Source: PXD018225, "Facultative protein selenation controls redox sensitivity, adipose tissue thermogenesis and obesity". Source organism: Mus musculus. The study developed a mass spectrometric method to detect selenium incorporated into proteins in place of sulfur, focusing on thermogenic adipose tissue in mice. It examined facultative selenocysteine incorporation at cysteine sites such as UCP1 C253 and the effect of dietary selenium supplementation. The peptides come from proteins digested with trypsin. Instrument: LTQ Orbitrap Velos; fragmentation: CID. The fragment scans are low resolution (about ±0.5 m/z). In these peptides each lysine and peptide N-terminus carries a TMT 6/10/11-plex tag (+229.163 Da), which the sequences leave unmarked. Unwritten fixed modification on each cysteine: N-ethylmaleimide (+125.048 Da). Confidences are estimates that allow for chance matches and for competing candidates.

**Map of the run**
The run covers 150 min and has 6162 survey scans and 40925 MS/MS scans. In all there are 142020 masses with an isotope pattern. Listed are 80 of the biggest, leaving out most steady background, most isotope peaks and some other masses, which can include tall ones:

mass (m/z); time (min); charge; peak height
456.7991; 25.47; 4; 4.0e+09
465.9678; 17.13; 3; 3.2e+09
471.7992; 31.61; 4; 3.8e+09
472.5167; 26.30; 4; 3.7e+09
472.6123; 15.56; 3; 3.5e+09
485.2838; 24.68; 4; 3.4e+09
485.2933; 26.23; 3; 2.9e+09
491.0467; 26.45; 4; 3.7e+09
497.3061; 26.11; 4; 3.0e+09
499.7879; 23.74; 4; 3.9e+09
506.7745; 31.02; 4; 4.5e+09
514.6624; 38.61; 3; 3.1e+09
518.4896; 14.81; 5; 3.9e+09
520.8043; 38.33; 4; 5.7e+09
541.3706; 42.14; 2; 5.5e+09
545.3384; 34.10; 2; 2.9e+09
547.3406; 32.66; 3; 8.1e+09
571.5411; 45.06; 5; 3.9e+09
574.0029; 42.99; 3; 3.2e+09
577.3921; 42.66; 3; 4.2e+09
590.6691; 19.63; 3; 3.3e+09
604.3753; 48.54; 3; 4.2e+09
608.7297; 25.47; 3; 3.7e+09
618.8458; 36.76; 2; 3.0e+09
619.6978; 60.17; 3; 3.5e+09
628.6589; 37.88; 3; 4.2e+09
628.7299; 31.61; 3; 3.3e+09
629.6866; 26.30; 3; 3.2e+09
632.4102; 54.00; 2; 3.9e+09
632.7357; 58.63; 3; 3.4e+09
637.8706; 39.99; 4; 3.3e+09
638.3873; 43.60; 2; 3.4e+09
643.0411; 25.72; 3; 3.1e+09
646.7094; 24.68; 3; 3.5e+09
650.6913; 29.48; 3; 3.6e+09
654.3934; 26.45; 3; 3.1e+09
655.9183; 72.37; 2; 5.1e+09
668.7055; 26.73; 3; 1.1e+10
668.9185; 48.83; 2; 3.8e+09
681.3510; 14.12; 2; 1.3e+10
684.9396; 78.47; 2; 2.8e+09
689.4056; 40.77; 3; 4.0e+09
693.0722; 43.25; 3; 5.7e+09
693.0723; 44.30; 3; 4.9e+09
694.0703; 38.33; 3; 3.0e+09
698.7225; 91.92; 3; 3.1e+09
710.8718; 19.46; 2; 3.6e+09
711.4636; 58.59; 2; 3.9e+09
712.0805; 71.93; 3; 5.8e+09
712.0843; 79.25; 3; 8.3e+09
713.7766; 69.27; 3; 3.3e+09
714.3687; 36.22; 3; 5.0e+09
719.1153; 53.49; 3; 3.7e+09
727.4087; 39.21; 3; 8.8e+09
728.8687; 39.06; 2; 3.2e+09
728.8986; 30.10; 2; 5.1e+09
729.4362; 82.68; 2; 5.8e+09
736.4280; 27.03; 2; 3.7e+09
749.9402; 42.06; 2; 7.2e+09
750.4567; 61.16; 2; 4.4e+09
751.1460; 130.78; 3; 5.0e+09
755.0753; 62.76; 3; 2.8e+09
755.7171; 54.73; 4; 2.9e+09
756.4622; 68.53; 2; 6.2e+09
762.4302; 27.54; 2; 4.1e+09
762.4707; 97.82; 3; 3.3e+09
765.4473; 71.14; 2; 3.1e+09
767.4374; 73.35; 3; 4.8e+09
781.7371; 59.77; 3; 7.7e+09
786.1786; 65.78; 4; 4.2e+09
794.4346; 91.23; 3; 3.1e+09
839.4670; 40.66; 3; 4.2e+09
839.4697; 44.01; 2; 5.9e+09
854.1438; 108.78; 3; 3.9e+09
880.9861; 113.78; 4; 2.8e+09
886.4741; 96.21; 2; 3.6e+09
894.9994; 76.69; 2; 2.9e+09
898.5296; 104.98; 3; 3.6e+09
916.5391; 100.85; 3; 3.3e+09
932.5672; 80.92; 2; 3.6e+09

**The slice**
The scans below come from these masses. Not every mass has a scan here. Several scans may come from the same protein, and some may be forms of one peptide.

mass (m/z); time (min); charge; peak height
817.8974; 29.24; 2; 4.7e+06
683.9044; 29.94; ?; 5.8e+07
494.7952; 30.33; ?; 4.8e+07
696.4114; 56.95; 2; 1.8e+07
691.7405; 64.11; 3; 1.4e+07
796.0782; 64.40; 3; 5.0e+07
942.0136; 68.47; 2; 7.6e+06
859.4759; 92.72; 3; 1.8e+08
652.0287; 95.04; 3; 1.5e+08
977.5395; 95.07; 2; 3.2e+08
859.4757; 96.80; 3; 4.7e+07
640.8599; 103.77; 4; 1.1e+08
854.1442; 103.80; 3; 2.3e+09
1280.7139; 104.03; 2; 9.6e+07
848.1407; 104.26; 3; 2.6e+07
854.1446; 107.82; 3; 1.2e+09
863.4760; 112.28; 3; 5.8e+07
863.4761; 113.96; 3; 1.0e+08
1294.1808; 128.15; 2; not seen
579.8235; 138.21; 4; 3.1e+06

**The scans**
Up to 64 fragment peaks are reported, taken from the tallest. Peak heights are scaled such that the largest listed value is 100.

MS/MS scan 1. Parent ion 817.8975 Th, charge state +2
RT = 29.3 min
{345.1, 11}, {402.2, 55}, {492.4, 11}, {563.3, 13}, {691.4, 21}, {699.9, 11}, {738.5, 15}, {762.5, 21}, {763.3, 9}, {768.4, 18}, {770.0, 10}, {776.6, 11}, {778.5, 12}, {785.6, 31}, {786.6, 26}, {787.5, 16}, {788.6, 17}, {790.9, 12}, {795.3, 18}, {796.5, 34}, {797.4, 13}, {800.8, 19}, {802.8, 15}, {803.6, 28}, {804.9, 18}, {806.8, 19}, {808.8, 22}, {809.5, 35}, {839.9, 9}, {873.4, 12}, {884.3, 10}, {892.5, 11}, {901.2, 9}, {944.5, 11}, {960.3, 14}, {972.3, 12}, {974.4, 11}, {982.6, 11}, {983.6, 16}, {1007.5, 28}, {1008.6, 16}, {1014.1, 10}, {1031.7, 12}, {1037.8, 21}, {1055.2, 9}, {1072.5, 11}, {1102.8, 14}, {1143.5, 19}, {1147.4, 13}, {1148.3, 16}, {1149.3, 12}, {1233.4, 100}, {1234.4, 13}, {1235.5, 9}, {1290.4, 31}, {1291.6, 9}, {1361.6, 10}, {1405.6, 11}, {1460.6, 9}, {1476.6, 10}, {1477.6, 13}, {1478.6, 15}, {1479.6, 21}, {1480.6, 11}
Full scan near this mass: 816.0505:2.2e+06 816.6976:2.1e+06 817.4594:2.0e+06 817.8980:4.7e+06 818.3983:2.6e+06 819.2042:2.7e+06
Peak assignments:
* 402.2 = y4
* 873.4 = y7
* 944.5 = y8
* 1072.5 = y9
* 1143.5 = y10
* 1290.4 = y11
* 345.1 = b1
* 492.4 = b2
* 563.3 = b3
* 691.4 = b4
* 762.5 = b5
* 1233.4 = b8
* 1361.6 = b10
* 1460.6 = b11
* 808.8 = p-H2O++
* 763.3 = b5 M+1
* 1234.4 = b8 M+1
* 1291.6 = y11 M+1
Sequence: DFAQACQDAGVR
Assignment confidence: confident
Other contenders: -
Source protein: Pyruvate carboxylase, mitochondrial (Pc, Q05920)

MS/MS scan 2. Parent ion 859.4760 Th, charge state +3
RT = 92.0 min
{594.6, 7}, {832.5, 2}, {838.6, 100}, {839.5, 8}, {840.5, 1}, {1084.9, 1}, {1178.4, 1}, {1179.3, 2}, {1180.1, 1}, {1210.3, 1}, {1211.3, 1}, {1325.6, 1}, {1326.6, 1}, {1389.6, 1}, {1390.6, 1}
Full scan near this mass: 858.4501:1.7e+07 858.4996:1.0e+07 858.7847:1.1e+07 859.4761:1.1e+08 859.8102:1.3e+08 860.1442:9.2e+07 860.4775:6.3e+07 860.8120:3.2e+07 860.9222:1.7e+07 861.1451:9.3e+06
Peak assignments:
* 1389.6 = y12
* 594.6 = b7++
* 1390.6 = y12 M+1
Sequence: DMAGLLKPAACTM[Oxidation]LVSSLR
Assignment confidence: possible
Other contenders: -
Source protein: Pyruvate carboxylase, mitochondrial (Pc, Q05920), if the peptide is right

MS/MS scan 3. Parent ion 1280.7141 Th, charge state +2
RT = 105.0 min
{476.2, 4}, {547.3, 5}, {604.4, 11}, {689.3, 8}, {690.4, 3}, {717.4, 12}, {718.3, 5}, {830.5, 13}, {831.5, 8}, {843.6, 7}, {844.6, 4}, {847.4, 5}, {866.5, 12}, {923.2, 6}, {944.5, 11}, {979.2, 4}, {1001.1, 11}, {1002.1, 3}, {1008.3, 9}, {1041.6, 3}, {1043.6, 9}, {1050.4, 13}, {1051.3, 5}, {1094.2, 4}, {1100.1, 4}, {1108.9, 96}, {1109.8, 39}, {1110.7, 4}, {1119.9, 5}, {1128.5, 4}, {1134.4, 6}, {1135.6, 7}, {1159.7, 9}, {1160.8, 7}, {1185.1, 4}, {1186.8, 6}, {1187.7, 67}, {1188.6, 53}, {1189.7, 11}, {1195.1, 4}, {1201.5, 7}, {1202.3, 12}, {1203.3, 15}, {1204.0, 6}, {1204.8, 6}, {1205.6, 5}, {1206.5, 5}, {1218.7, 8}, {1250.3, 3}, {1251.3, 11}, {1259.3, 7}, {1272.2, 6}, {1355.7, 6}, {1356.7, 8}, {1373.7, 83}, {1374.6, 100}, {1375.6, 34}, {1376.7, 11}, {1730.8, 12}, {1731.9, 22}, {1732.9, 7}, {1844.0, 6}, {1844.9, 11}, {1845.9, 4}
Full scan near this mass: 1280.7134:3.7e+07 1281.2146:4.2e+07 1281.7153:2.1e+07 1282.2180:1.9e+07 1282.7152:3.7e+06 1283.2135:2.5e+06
Peak assignments:
* 1134.4 = y9
* 1373.7 = y12
* 1730.8 = y13
* 1844.0 = y14
* 979.2 = y15++
* 1108.9 = y18++
* 476.2 = b2
* 547.3 = b3
* 604.4 = b4
* 717.4 = b5
* 830.5 = b6
* 1187.7 = b7
* 1050.4 = b15++
* 1356.7 = y12-NH3
* 689.3 = a5
* 1159.7 = a7
* 718.3 = b5 M+1
* 831.5 = b6 M+1
* 1188.6 = b7 M+1
Sequence: DMAGLLKPAACTMLVSSLR
Assignment confidence: confident
Other contenders: -
Source protein: Pyruvate carboxylase, mitochondrial (Pc, Q05920)

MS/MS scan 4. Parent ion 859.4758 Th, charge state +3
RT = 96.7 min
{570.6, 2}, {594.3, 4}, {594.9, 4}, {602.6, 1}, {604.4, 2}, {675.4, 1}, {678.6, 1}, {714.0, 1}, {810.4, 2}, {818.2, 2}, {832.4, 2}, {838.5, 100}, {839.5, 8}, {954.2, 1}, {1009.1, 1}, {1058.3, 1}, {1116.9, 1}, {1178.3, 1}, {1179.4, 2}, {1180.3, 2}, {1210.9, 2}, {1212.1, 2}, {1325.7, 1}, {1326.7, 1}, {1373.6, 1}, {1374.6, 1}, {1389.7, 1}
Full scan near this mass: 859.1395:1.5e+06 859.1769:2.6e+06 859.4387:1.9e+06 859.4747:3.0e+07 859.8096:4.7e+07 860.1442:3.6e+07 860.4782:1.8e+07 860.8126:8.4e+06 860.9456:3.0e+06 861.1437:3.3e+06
Peak assignments:
* 1389.7 = y12
* 594.3 = b7++
Sequence: DMAGLLKPAACTM[Oxidation]LVSSLR
Assignment confidence: probable
Other contenders: -
Source protein: Pyruvate carboxylase, mitochondrial (Pc, Q05920)

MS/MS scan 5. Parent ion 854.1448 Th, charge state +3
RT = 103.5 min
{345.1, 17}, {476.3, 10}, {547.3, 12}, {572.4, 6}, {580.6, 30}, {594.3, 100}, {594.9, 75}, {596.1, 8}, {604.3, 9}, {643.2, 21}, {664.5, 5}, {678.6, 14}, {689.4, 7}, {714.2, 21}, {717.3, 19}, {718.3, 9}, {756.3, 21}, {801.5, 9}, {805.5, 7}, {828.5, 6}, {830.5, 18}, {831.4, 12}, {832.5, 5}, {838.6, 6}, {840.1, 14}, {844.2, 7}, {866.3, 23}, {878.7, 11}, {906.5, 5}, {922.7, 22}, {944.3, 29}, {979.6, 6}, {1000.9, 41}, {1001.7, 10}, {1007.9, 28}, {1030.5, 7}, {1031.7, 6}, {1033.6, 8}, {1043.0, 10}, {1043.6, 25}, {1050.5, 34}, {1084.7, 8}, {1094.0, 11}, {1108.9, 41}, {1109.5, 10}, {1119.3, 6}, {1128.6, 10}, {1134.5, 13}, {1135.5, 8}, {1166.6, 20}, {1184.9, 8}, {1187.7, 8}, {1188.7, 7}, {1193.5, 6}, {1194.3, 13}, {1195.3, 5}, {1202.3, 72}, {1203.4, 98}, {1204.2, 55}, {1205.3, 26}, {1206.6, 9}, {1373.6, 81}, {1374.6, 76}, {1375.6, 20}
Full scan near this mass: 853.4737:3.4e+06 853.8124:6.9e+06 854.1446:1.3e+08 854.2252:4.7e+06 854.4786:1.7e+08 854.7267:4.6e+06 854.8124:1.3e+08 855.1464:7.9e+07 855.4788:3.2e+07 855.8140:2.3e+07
The same neutral mass as scan 3, in a different charge state, but 2 min earlier. Shared peaks include that scan's b5, b6, b7, b15++, y9, y12, y15++ and y18++.
Peak assignments:
* 805.5 = y7
* 906.5 = y8
* 1134.5 = y9
* 1373.6 = y12
* 866.3 = y13++
* 922.7 = y14++
* 979.6 = y15++
* 1007.9 = y16++
* 1043.0 = y17++
* 1108.9 = y18++
* 345.1 = b1
* 476.3 = b2
* 547.3 = b3
* 604.3 = b4
* 717.3 = b5
* 830.5 = b6
* 1187.7 = b7
* 594.3 = b7++
* 643.2 = b8++
* 678.6 = b9++
* 714.2 = b10++
* 878.7 = b12++
* 944.3 = b13++
* 1000.9 = b14++
* 1050.5 = b15++
* 1094.0 = b16++
* 1193.5 = b18++
* 1084.7 = b16-H2O++
* 689.4 = a5
* 718.3 = b5 M+1
* 831.4 = b6 M+1
* 1135.5 = y9 M+1
* 1188.7 = b7 M+1
* 1374.6 = y12 M+1
Sequence: DMAGLLKPAACTMLVSSLR
Assignment confidence: confident
Other contenders: -
Source protein: Pyruvate carboxylase, mitochondrial (Pc, Q05920)

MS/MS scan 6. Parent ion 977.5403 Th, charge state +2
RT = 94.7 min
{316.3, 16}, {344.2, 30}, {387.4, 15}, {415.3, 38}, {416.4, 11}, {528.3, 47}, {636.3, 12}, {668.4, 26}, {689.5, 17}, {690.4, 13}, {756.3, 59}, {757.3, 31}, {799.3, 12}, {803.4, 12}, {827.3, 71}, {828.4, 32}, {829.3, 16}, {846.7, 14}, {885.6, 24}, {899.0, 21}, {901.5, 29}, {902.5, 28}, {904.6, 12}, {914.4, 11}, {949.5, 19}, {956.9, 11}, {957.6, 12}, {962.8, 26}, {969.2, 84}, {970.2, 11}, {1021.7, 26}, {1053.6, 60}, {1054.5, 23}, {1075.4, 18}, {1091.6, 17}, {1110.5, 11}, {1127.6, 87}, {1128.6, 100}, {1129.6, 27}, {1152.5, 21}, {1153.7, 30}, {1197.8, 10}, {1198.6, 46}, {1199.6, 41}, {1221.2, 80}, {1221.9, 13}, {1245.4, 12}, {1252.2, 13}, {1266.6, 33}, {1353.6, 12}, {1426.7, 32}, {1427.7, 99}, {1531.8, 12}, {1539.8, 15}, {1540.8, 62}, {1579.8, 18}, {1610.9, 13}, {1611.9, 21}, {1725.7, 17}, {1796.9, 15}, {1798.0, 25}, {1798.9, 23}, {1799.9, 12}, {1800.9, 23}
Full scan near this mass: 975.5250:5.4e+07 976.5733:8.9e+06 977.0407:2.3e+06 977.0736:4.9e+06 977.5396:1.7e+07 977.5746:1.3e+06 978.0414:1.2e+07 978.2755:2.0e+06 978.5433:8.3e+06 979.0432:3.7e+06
Peak assignments:
* 689.5 = y6
* 901.5 = y8
* 1127.6 = y10
* 1198.6 = y11
* 1426.7 = y12
* 1539.8 = y13
* 1610.9 = y14
* 344.2 = b1
* 415.3 = b2
* 528.3 = b3
* 756.3 = b4
* 827.3 = b5
* 1053.6 = b7
* 1152.5 = b8
* 1110.5 = y10-NH3
* 316.3 = a1
* 387.4 = a2
* 799.3 = a5
* 416.4 = b2 M+1
* 757.3 = b4 M+1
* 828.4 = b5 M+1
* 1054.5 = b7 M+1
* 1199.6 = y11 M+1
Sequence: NALCAPEVISLINSR
Assignment confidence: confident
Other contenders: -
Source protein: FAS-associated factor 2 (Faf2, Q3TDN2)

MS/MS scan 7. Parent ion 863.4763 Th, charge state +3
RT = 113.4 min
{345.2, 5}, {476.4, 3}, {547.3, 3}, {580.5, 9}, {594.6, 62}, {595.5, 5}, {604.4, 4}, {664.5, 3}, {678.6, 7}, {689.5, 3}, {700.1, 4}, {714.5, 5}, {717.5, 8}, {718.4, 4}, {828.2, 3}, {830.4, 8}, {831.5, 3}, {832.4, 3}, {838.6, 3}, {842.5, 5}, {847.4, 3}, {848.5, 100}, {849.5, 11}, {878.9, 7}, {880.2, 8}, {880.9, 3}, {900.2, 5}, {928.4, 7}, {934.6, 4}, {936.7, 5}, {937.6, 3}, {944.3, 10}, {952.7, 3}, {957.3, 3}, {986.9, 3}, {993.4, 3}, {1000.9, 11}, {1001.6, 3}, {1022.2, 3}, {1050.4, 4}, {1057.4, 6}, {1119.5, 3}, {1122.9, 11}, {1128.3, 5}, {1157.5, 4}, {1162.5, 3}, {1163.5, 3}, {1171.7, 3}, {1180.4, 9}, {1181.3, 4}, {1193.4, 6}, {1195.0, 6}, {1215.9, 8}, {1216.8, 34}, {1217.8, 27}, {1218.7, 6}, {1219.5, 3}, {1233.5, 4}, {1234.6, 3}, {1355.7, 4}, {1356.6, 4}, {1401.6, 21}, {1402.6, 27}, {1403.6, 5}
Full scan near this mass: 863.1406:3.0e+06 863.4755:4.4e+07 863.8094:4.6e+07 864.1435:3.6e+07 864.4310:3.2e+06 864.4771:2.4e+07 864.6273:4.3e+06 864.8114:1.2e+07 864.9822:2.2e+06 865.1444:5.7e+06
Peak assignments:
* 934.6 = y8
* 1162.5 = y9
* 1233.5 = y10
* 1401.6 = y12
* 880.2 = y13++
* 936.7 = y14++
* 1122.9 = y18++
* 345.2 = b1
* 476.4 = b2
* 547.3 = b3
* 604.4 = b4
* 717.5 = b5
* 830.4 = b6
* 594.6 = b7++
* 1355.7 = b9
* 678.6 = b9++
* 828.2 = b11++
* 944.3 = b13++
* 1000.9 = b14++
* 718.4 = b5 M+1
* 831.5 = b6 M+1
* 1234.6 = y10 M+1
* 1356.6 = b9 M+1
Sequence: DMAGLLKPAACTMLVS[Formyl]SLR
Assignment confidence: possible
Other contenders: DMAGLLKPAACTMLVSS[Formyl]LR [possible]
Source protein: Pyruvate carboxylase, mitochondrial (Pc, Q05920)

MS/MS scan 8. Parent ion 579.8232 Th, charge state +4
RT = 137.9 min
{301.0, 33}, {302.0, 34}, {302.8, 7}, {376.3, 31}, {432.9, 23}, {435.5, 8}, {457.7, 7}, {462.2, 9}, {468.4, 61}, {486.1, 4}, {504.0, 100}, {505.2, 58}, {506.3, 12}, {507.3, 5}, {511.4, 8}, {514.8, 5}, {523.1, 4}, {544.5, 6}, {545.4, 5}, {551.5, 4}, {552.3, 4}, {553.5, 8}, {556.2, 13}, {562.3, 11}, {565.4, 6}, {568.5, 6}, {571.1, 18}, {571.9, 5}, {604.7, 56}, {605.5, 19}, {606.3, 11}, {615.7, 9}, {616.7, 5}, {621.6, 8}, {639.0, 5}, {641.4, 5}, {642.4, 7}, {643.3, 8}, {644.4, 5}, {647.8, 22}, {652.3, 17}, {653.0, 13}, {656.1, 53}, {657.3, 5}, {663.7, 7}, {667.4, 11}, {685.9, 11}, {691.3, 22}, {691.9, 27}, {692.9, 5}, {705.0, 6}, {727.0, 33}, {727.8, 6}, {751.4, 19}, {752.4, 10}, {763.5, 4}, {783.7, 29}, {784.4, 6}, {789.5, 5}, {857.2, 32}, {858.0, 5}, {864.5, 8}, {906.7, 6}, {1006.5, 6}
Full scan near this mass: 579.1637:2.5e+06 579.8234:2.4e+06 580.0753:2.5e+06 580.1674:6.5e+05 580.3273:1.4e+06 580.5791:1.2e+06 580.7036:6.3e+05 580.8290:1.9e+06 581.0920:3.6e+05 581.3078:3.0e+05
Peak assignments:
* 376.3 = y1
* 656.1 = y10++
* 301.0 = b1
* 1006.5 = b8
* 504.0 = b8++
* 857.2 = b15++
* 906.7 = b16++
* 652.3 = a4
* 432.9 = y5++ or b6++
* 468.4 = y6++ or b7++
* 691.3 = y11++ or b12++
* 727.0 = y12++ or b13++
* 751.4 = y4 or b5
* 783.7 = y13++ or b14++
* 864.5 = y5 or b6
Sequence: AYSEALAAFGNGALFVEK
Assignment confidence: confident
Other contenders: -
Source protein: Pyruvate carboxylase, mitochondrial (Pc, Q05920)

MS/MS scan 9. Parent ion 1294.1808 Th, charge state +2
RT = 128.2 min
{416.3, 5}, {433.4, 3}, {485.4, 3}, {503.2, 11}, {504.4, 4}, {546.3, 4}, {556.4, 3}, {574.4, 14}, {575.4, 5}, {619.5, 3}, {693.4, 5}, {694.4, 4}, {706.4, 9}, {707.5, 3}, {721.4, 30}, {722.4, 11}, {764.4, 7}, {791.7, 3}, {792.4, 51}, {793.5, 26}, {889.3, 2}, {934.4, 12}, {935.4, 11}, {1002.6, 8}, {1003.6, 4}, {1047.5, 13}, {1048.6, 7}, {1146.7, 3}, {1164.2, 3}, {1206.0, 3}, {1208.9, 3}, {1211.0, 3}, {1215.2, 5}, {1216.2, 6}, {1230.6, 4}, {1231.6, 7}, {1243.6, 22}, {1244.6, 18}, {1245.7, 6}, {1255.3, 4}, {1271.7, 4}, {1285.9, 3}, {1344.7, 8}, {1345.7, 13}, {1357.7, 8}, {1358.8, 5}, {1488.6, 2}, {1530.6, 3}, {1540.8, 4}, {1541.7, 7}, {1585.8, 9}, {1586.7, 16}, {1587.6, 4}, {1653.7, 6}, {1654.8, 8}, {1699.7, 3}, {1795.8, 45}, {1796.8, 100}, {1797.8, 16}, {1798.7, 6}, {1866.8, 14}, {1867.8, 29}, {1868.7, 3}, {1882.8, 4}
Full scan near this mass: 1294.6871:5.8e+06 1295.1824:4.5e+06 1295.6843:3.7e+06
Peak assignments:
* 433.4 = y2
* 619.5 = y3
* 706.4 = y4
* 934.4 = y5
* 1047.5 = y6
* 1146.7 = y7
* 1243.6 = y8
* 1357.7 = y9
* 1585.8 = y10
* 1795.8 = y12
* 1866.8 = y13
* 503.2 = b3
* 574.4 = b4
* 721.4 = b5
* 792.4 = b6
* 1002.6 = b8
* 1230.6 = b9
* 1344.7 = b10
* 1540.8 = b12
* 485.4 = b3-H2O
* 556.4 = b4-H2O
* 546.3 = a4
* 693.4 = a5
* 764.4 = a6
* 504.4 = b3 M+1
* 575.4 = b4 M+1
* 707.5 = y4 M+1
* 722.4 = b5 M+1
* 1003.6 = b8 M+1
* 1048.6 = y6 M+1
* 1244.6 = y8 M+1
* 1358.8 = y9 M+1
Sequence: SVSAFAPICNPVLCSWGK
Assignment confidence: confident
Other contenders: -
Source protein: S-formylglutathione hydrolase (Esd, Q9R0P3)

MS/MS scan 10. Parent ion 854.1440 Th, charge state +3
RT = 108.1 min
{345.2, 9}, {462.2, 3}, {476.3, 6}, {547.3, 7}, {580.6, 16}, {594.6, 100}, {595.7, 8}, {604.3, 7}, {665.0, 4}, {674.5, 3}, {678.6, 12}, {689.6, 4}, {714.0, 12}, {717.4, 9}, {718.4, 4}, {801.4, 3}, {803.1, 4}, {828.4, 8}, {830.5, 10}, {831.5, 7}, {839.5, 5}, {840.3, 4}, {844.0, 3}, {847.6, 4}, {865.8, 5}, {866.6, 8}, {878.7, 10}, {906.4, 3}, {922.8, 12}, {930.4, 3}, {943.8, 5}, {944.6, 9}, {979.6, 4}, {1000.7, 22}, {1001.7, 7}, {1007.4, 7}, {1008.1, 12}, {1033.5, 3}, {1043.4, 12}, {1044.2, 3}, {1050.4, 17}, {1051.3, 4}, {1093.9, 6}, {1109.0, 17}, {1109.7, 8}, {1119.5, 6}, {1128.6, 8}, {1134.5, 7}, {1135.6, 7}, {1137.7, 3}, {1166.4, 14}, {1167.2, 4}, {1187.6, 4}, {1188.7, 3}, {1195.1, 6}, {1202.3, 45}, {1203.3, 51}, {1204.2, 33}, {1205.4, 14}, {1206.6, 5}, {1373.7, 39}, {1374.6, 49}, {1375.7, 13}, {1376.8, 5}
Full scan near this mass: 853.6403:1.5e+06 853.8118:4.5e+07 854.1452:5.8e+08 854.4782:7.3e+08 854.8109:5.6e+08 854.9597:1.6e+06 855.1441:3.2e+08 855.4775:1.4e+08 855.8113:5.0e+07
The same precursor as scan 5, but 5 min later. The peaks in common include scan 5's b14++, b15++, y8, y9, y12, y14++, y17++ and y18++.
Peak assignments:
* 462.2 = y4
* 674.5 = y6
* 906.4 = y8
* 1134.5 = y9
* 1373.7 = y12
* 922.8 = y14++
* 1043.4 = y17++
* 1109.0 = y18++
* 345.2 = b1
* 476.3 = b2
* 547.3 = b3
* 604.3 = b4
* 717.4 = b5
* 830.5 = b6
* 594.6 = b7++
* 678.6 = b9++
* 714.0 = b10++
* 878.7 = b12++
* 1000.7 = b14++
* 1050.4 = b15++
* 718.4 = b5 M+1
Sequence: DMAGLLKPAACTMLVSSLR
Assignment confidence: confident
Other contenders: -
Source protein: Pyruvate carboxylase, mitochondrial (Pc, Q05920)

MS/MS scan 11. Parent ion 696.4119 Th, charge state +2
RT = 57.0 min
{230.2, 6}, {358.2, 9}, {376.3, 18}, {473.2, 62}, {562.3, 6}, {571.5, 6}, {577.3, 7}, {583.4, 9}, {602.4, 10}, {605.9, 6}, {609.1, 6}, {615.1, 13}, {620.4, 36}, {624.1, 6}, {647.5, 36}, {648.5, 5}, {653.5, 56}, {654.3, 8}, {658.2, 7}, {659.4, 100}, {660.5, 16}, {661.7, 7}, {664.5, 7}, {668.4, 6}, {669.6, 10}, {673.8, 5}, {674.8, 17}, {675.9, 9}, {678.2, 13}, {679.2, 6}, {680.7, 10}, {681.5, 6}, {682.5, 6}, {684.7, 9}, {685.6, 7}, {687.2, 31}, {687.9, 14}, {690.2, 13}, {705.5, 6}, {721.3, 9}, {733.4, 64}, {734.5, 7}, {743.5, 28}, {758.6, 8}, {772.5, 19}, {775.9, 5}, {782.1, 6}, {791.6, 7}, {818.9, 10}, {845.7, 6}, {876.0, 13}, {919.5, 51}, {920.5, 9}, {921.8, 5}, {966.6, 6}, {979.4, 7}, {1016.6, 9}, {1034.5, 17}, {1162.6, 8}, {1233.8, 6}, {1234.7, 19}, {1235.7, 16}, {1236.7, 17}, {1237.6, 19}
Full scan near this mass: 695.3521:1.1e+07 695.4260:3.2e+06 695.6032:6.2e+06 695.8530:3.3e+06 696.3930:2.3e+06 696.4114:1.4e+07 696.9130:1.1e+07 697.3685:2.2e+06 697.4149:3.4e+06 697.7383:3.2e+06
Peak assignments:
* 376.3 = y1
* 562.3 = y2
* 659.4 = y3
* 772.5 = y4
* 919.5 = y5
* 1034.5 = y6
* 358.2 = b1
* 473.2 = b2
* 620.4 = b3
* 733.4 = b4
* 602.4 = b3-H2O
* 705.5 = a4
* 1016.6 = b6 or y6-H2O
* 687.2 = p-H2O++
* 660.5 = y3 M+1
* 734.5 = b4 M+1
* 920.5 = y5 M+1
Sequence: QDFLPWK
Assignment confidence: confident
Other contenders: -
Source protein: Metastasis-associated protein MTA2 (Mta2, Q9R190) (or a close relative)

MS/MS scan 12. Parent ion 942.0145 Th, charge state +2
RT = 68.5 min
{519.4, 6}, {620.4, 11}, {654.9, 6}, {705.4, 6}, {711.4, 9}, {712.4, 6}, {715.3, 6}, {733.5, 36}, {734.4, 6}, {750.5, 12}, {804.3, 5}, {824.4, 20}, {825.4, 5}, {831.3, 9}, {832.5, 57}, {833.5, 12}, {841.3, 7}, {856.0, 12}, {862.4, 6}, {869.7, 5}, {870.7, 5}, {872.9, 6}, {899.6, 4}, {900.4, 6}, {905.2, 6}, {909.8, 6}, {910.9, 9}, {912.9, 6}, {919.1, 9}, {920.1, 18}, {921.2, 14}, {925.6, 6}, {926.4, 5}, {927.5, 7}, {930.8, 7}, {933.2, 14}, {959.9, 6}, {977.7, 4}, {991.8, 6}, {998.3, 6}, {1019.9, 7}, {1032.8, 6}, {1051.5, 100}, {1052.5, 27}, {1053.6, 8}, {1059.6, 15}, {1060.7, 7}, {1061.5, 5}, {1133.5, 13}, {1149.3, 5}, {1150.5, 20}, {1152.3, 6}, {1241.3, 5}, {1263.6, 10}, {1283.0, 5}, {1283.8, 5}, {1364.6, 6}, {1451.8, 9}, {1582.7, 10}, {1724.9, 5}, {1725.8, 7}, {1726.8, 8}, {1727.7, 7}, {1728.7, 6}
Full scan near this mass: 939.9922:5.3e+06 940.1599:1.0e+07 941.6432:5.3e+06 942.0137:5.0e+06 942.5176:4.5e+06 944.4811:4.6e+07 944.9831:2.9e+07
Peak assignments:
* 1051.5 = y9
* 1150.5 = y10
* 1263.6 = y11
* 1364.6 = y12
* 1451.8 = y13
* 1582.7 = y14
* 519.4 = b3
* 620.4 = b4
* 733.5 = b5
* 832.5 = b6
* 1133.5 = y10-NH3
* 715.3 = b5-H2O
* 705.4 = a5
* 804.3 = a6
* 933.2 = p-H2O++
* 734.4 = b5 M+1
* 833.5 = b6 M+1
* 1052.5 = y9 M+1
Sequence: AMSTLVPQGGPVLCR
Assignment confidence: confident
Other contenders: -
Source protein: Metastasis-associated protein MTA2 (Mta2, Q9R190)

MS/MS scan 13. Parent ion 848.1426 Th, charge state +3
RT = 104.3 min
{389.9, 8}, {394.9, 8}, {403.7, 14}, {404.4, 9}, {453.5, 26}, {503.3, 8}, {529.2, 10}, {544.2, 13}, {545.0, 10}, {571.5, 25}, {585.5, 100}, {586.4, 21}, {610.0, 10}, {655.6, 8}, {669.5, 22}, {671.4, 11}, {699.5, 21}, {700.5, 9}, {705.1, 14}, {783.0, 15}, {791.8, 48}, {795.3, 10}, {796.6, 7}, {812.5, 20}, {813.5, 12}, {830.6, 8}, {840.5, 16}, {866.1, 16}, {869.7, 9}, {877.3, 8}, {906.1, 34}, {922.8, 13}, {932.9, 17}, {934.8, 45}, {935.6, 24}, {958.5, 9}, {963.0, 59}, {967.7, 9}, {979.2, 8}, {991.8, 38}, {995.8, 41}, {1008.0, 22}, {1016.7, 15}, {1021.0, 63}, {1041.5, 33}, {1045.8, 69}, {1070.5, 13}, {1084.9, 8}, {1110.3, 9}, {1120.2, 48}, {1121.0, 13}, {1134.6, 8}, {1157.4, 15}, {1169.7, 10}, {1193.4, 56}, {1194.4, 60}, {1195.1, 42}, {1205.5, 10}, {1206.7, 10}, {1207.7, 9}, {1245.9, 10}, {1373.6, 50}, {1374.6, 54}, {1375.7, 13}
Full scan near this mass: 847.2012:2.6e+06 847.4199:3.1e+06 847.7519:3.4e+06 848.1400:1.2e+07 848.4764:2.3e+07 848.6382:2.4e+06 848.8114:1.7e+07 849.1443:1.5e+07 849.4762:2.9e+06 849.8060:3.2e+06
Against scan 10, this peptide measures about 18.00 Da lighter. The peaks in common include scan 10's y9, y12 and y14++. Shifted by that mass, divided by the ion's charge: scan 10's b3 to 529.2, b5 to 699.5, b6 to 812.5, b7++ to 585.5, b9++ to 669.5.
Peak assignments:
* 1134.6 = y9
* 1205.5 = y10
* 1373.6 = y12
* 866.1 = y13++
* 922.8 = y14++
* 979.2 = y15++
* 1008.0 = y16++
* 529.2 = b3
* 699.5 = b5
* 812.5 = b6
* 1169.7 = b7
* 585.5 = b7++
* 669.5 = b9++
* 705.1 = b10++
* 869.7 = b12++
* 934.8 = b13++
* 991.8 = b14++
* 1041.5 = b15++
* 1084.9 = b16++
* 671.4 = a5
* 700.5 = b5 M+1
* 813.5 = b6 M+1
* 1374.6 = y12 M+1
Sequence: D[Dehydrated]MAGLLKPAACTMLVSSLR
Assignment confidence: probable
Other contenders: -
Source protein: Pyruvate carboxylase, mitochondrial (Pc, Q05920)

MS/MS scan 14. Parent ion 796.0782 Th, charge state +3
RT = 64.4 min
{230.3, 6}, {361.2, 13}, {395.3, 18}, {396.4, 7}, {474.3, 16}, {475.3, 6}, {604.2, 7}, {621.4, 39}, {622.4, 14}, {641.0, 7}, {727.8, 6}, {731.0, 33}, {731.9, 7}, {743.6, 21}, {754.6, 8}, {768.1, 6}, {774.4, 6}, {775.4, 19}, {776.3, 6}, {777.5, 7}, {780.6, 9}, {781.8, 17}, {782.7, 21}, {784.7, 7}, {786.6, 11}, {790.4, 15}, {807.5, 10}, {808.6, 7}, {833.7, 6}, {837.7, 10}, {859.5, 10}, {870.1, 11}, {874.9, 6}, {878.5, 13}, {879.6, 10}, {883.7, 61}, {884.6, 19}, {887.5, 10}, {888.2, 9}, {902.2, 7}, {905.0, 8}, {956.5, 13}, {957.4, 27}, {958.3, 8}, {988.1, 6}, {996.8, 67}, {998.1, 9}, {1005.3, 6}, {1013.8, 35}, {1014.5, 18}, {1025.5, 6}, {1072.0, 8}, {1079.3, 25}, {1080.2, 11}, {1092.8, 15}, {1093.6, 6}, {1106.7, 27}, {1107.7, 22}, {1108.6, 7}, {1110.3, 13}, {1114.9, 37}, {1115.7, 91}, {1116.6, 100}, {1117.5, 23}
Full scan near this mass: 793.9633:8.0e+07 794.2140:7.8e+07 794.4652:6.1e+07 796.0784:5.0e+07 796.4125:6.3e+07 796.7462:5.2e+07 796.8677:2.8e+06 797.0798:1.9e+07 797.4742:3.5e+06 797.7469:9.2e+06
Peak assignments:
* 395.3 = y3
* 1092.8 = y7
* 641.0 = y9++
* 957.4 = y13++
* 1013.8 = y14++
* 361.2 = b1
* 474.3 = b2
* 807.5 = b4
* 878.5 = b5
* 996.8 = b12++
* 621.4 = y5 or b3
* 883.7 = y12++ or b10++
* 1106.7 = b14++ or b6
* 396.4 = y3 M+1
* 475.3 = b2 M+1
Sequence: MLFWACSTNKPEGYR
Assignment confidence: confident
Other contenders: -
Source protein: FAS-associated factor 2 (Faf2, Q3TDN2)

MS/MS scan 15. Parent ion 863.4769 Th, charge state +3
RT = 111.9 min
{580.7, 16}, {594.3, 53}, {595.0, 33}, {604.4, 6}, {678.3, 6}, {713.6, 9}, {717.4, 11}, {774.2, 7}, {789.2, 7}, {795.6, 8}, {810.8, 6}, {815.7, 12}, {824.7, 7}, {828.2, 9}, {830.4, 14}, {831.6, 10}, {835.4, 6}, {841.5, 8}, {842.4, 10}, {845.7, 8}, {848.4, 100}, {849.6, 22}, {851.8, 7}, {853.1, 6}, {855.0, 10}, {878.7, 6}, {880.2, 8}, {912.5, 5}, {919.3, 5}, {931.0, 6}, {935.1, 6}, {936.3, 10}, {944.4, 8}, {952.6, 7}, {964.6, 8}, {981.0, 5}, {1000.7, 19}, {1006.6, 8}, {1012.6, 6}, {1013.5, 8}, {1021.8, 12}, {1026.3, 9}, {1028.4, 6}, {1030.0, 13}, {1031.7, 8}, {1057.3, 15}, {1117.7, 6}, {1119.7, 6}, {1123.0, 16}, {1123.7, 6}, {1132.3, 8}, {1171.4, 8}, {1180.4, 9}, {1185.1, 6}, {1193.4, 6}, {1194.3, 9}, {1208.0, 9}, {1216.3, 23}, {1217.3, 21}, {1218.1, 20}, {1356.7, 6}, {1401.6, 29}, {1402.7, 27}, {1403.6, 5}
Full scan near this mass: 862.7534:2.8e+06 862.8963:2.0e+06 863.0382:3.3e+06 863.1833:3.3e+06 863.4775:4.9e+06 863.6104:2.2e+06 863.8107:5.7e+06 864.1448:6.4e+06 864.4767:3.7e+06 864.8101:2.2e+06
Peak assignments:
* 1401.6 = y12
* 880.2 = y13++
* 936.3 = y14++
* 1021.8 = y16++
* 1057.3 = y17++
* 1123.0 = y18++
* 604.4 = b4
* 717.4 = b5
* 830.4 = b6
* 594.3 = b7++
* 678.3 = b9++
* 828.2 = b11++
* 878.7 = b12++
* 944.4 = b13++
* 1000.7 = b14++
* 1208.0 = b18++
* 1402.7 = y12 M+1
Sequence: DMAGLLKPAACTMLVS[Formyl]SLR
Assignment confidence: possible
Other contenders: DMAGLLKPAACTMLVSS[Formyl]LR [possible]
Source protein: Pyruvate carboxylase, mitochondrial (Pc, Q05920)

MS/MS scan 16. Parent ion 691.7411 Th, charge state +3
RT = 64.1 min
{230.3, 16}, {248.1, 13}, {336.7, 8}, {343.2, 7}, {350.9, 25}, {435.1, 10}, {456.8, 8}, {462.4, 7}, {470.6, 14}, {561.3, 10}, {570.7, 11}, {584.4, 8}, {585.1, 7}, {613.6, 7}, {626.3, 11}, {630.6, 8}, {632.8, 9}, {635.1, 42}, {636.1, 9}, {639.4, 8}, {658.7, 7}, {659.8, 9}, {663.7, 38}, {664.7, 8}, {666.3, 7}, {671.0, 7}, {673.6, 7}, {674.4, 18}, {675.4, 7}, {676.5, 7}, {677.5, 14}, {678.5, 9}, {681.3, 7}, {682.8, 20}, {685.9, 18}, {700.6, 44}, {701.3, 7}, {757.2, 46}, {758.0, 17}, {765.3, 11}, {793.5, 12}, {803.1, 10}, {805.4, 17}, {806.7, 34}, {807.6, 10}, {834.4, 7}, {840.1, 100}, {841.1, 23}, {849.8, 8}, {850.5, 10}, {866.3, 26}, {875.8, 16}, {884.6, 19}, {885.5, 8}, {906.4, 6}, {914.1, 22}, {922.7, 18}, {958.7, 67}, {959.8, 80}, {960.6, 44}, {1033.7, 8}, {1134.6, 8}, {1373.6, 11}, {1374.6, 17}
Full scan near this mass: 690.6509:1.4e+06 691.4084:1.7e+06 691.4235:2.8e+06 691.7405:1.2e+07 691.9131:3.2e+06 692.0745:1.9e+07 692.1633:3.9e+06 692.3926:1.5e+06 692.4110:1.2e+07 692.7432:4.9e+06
Compared with scan 10, the neutral mass is about 487.21 Da lighter. The peaks in common include scan 10's y4, y6, y8, y9 and y12. Shifted by that mass, divided by the ion's charge: that scan's b6 to 343.2 (b1 here), b7++ to 350.9 (b2++ here), b9++ to 435.1 (b4++ here), b10++ to 470.6 (b5++ here), b12++ to 635.1 (b7++ here).
Peak assignments:
* 462.4 = y4
* 561.3 = y5
* 674.4 = y6
* 805.4 = y7
* 906.4 = y8
* 1134.6 = y9
* 1373.6 = y12
* 866.3 = y13++
* 343.2 = b1
* 350.9 = b2++
* 435.1 = b4++
* 470.6 = b5++
* 584.4 = b6++
* 635.1 = b7++
* 757.2 = b9++
* 806.7 = b10++
* 922.7 = b5-NH3
* 884.6 = b12-H2O++
* 626.3 = b7-NH3++ or b7-H2O++
* 700.6 = b2 or b8++
* 685.9 = p-H2O+++
* 675.4 = y6 M+1
Sequence: LKPAACTMLVSSLR
Assignment confidence: confident
Other contenders: -
Source protein: Pyruvate carboxylase, mitochondrial (Pc, Q05920)

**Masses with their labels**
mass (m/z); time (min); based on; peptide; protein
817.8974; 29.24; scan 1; DFAQACQDAGVR; Pc
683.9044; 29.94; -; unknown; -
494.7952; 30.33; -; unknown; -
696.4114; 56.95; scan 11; QDFLPWK; Mta2 (or a close relative)
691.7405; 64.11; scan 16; LKPAACTMLVSSLR; Pc
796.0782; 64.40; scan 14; MLFWACSTNKPEGYR; Faf2
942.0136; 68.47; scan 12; AMSTLVPQGGPVLCR; Mta2
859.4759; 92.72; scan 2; DMAGLLKPAACTM[Oxidation]LVSSLR (uncertain); Pc, if the peptide is right
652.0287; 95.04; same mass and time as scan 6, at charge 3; NALCAPEVISLINSR; Faf2
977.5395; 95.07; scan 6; NALCAPEVISLINSR; Faf2
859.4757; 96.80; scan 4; DMAGLLKPAACTM[Oxidation]LVSSLR; Pc
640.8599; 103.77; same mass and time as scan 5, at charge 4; DMAGLLKPAACTMLVSSLR; Pc
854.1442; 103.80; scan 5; DMAGLLKPAACTMLVSSLR; Pc
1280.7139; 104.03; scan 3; DMAGLLKPAACTMLVSSLR; Pc
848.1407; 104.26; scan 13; D[Dehydrated]MAGLLKPAACTMLVSSLR; Pc
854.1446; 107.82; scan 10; DMAGLLKPAACTMLVSSLR; Pc
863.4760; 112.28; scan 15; DMAGLLKPAACTMLVS[Formyl]SLR (site uncertain); Pc
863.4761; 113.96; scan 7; DMAGLLKPAACTMLVS[Formyl]SLR (site uncertain); Pc
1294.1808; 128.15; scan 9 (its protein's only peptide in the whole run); SVSAFAPICNPVLCSWGK; Esd (rests on one peptide)
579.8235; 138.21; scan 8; AYSEALAAFGNGALFVEK; Pc

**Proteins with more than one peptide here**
- Scans 1, 3, 4, 5, 7, 8, 10, 13, 15 and 16: 4 peptides of Pyruvate carboxylase, mitochondrial (Pc, Q05920). These scans cover residues 126-137, 220-237 and 742-760 of its 1178 residues. Scan 2 may belong here too.
- Scans 6 and 14: 2 peptides of FAS-associated factor 2 (Faf2, Q3TDN2). These scans cover residues 191-220 of its 445 residues.
- Scans 11 and 12: 2 peptides of Metastasis-associated protein MTA2 (Mta2, Q9R190). These scans cover residues 248-262 and 292-298 of its 668 residues. 1 of the peptides could also come from a close relative.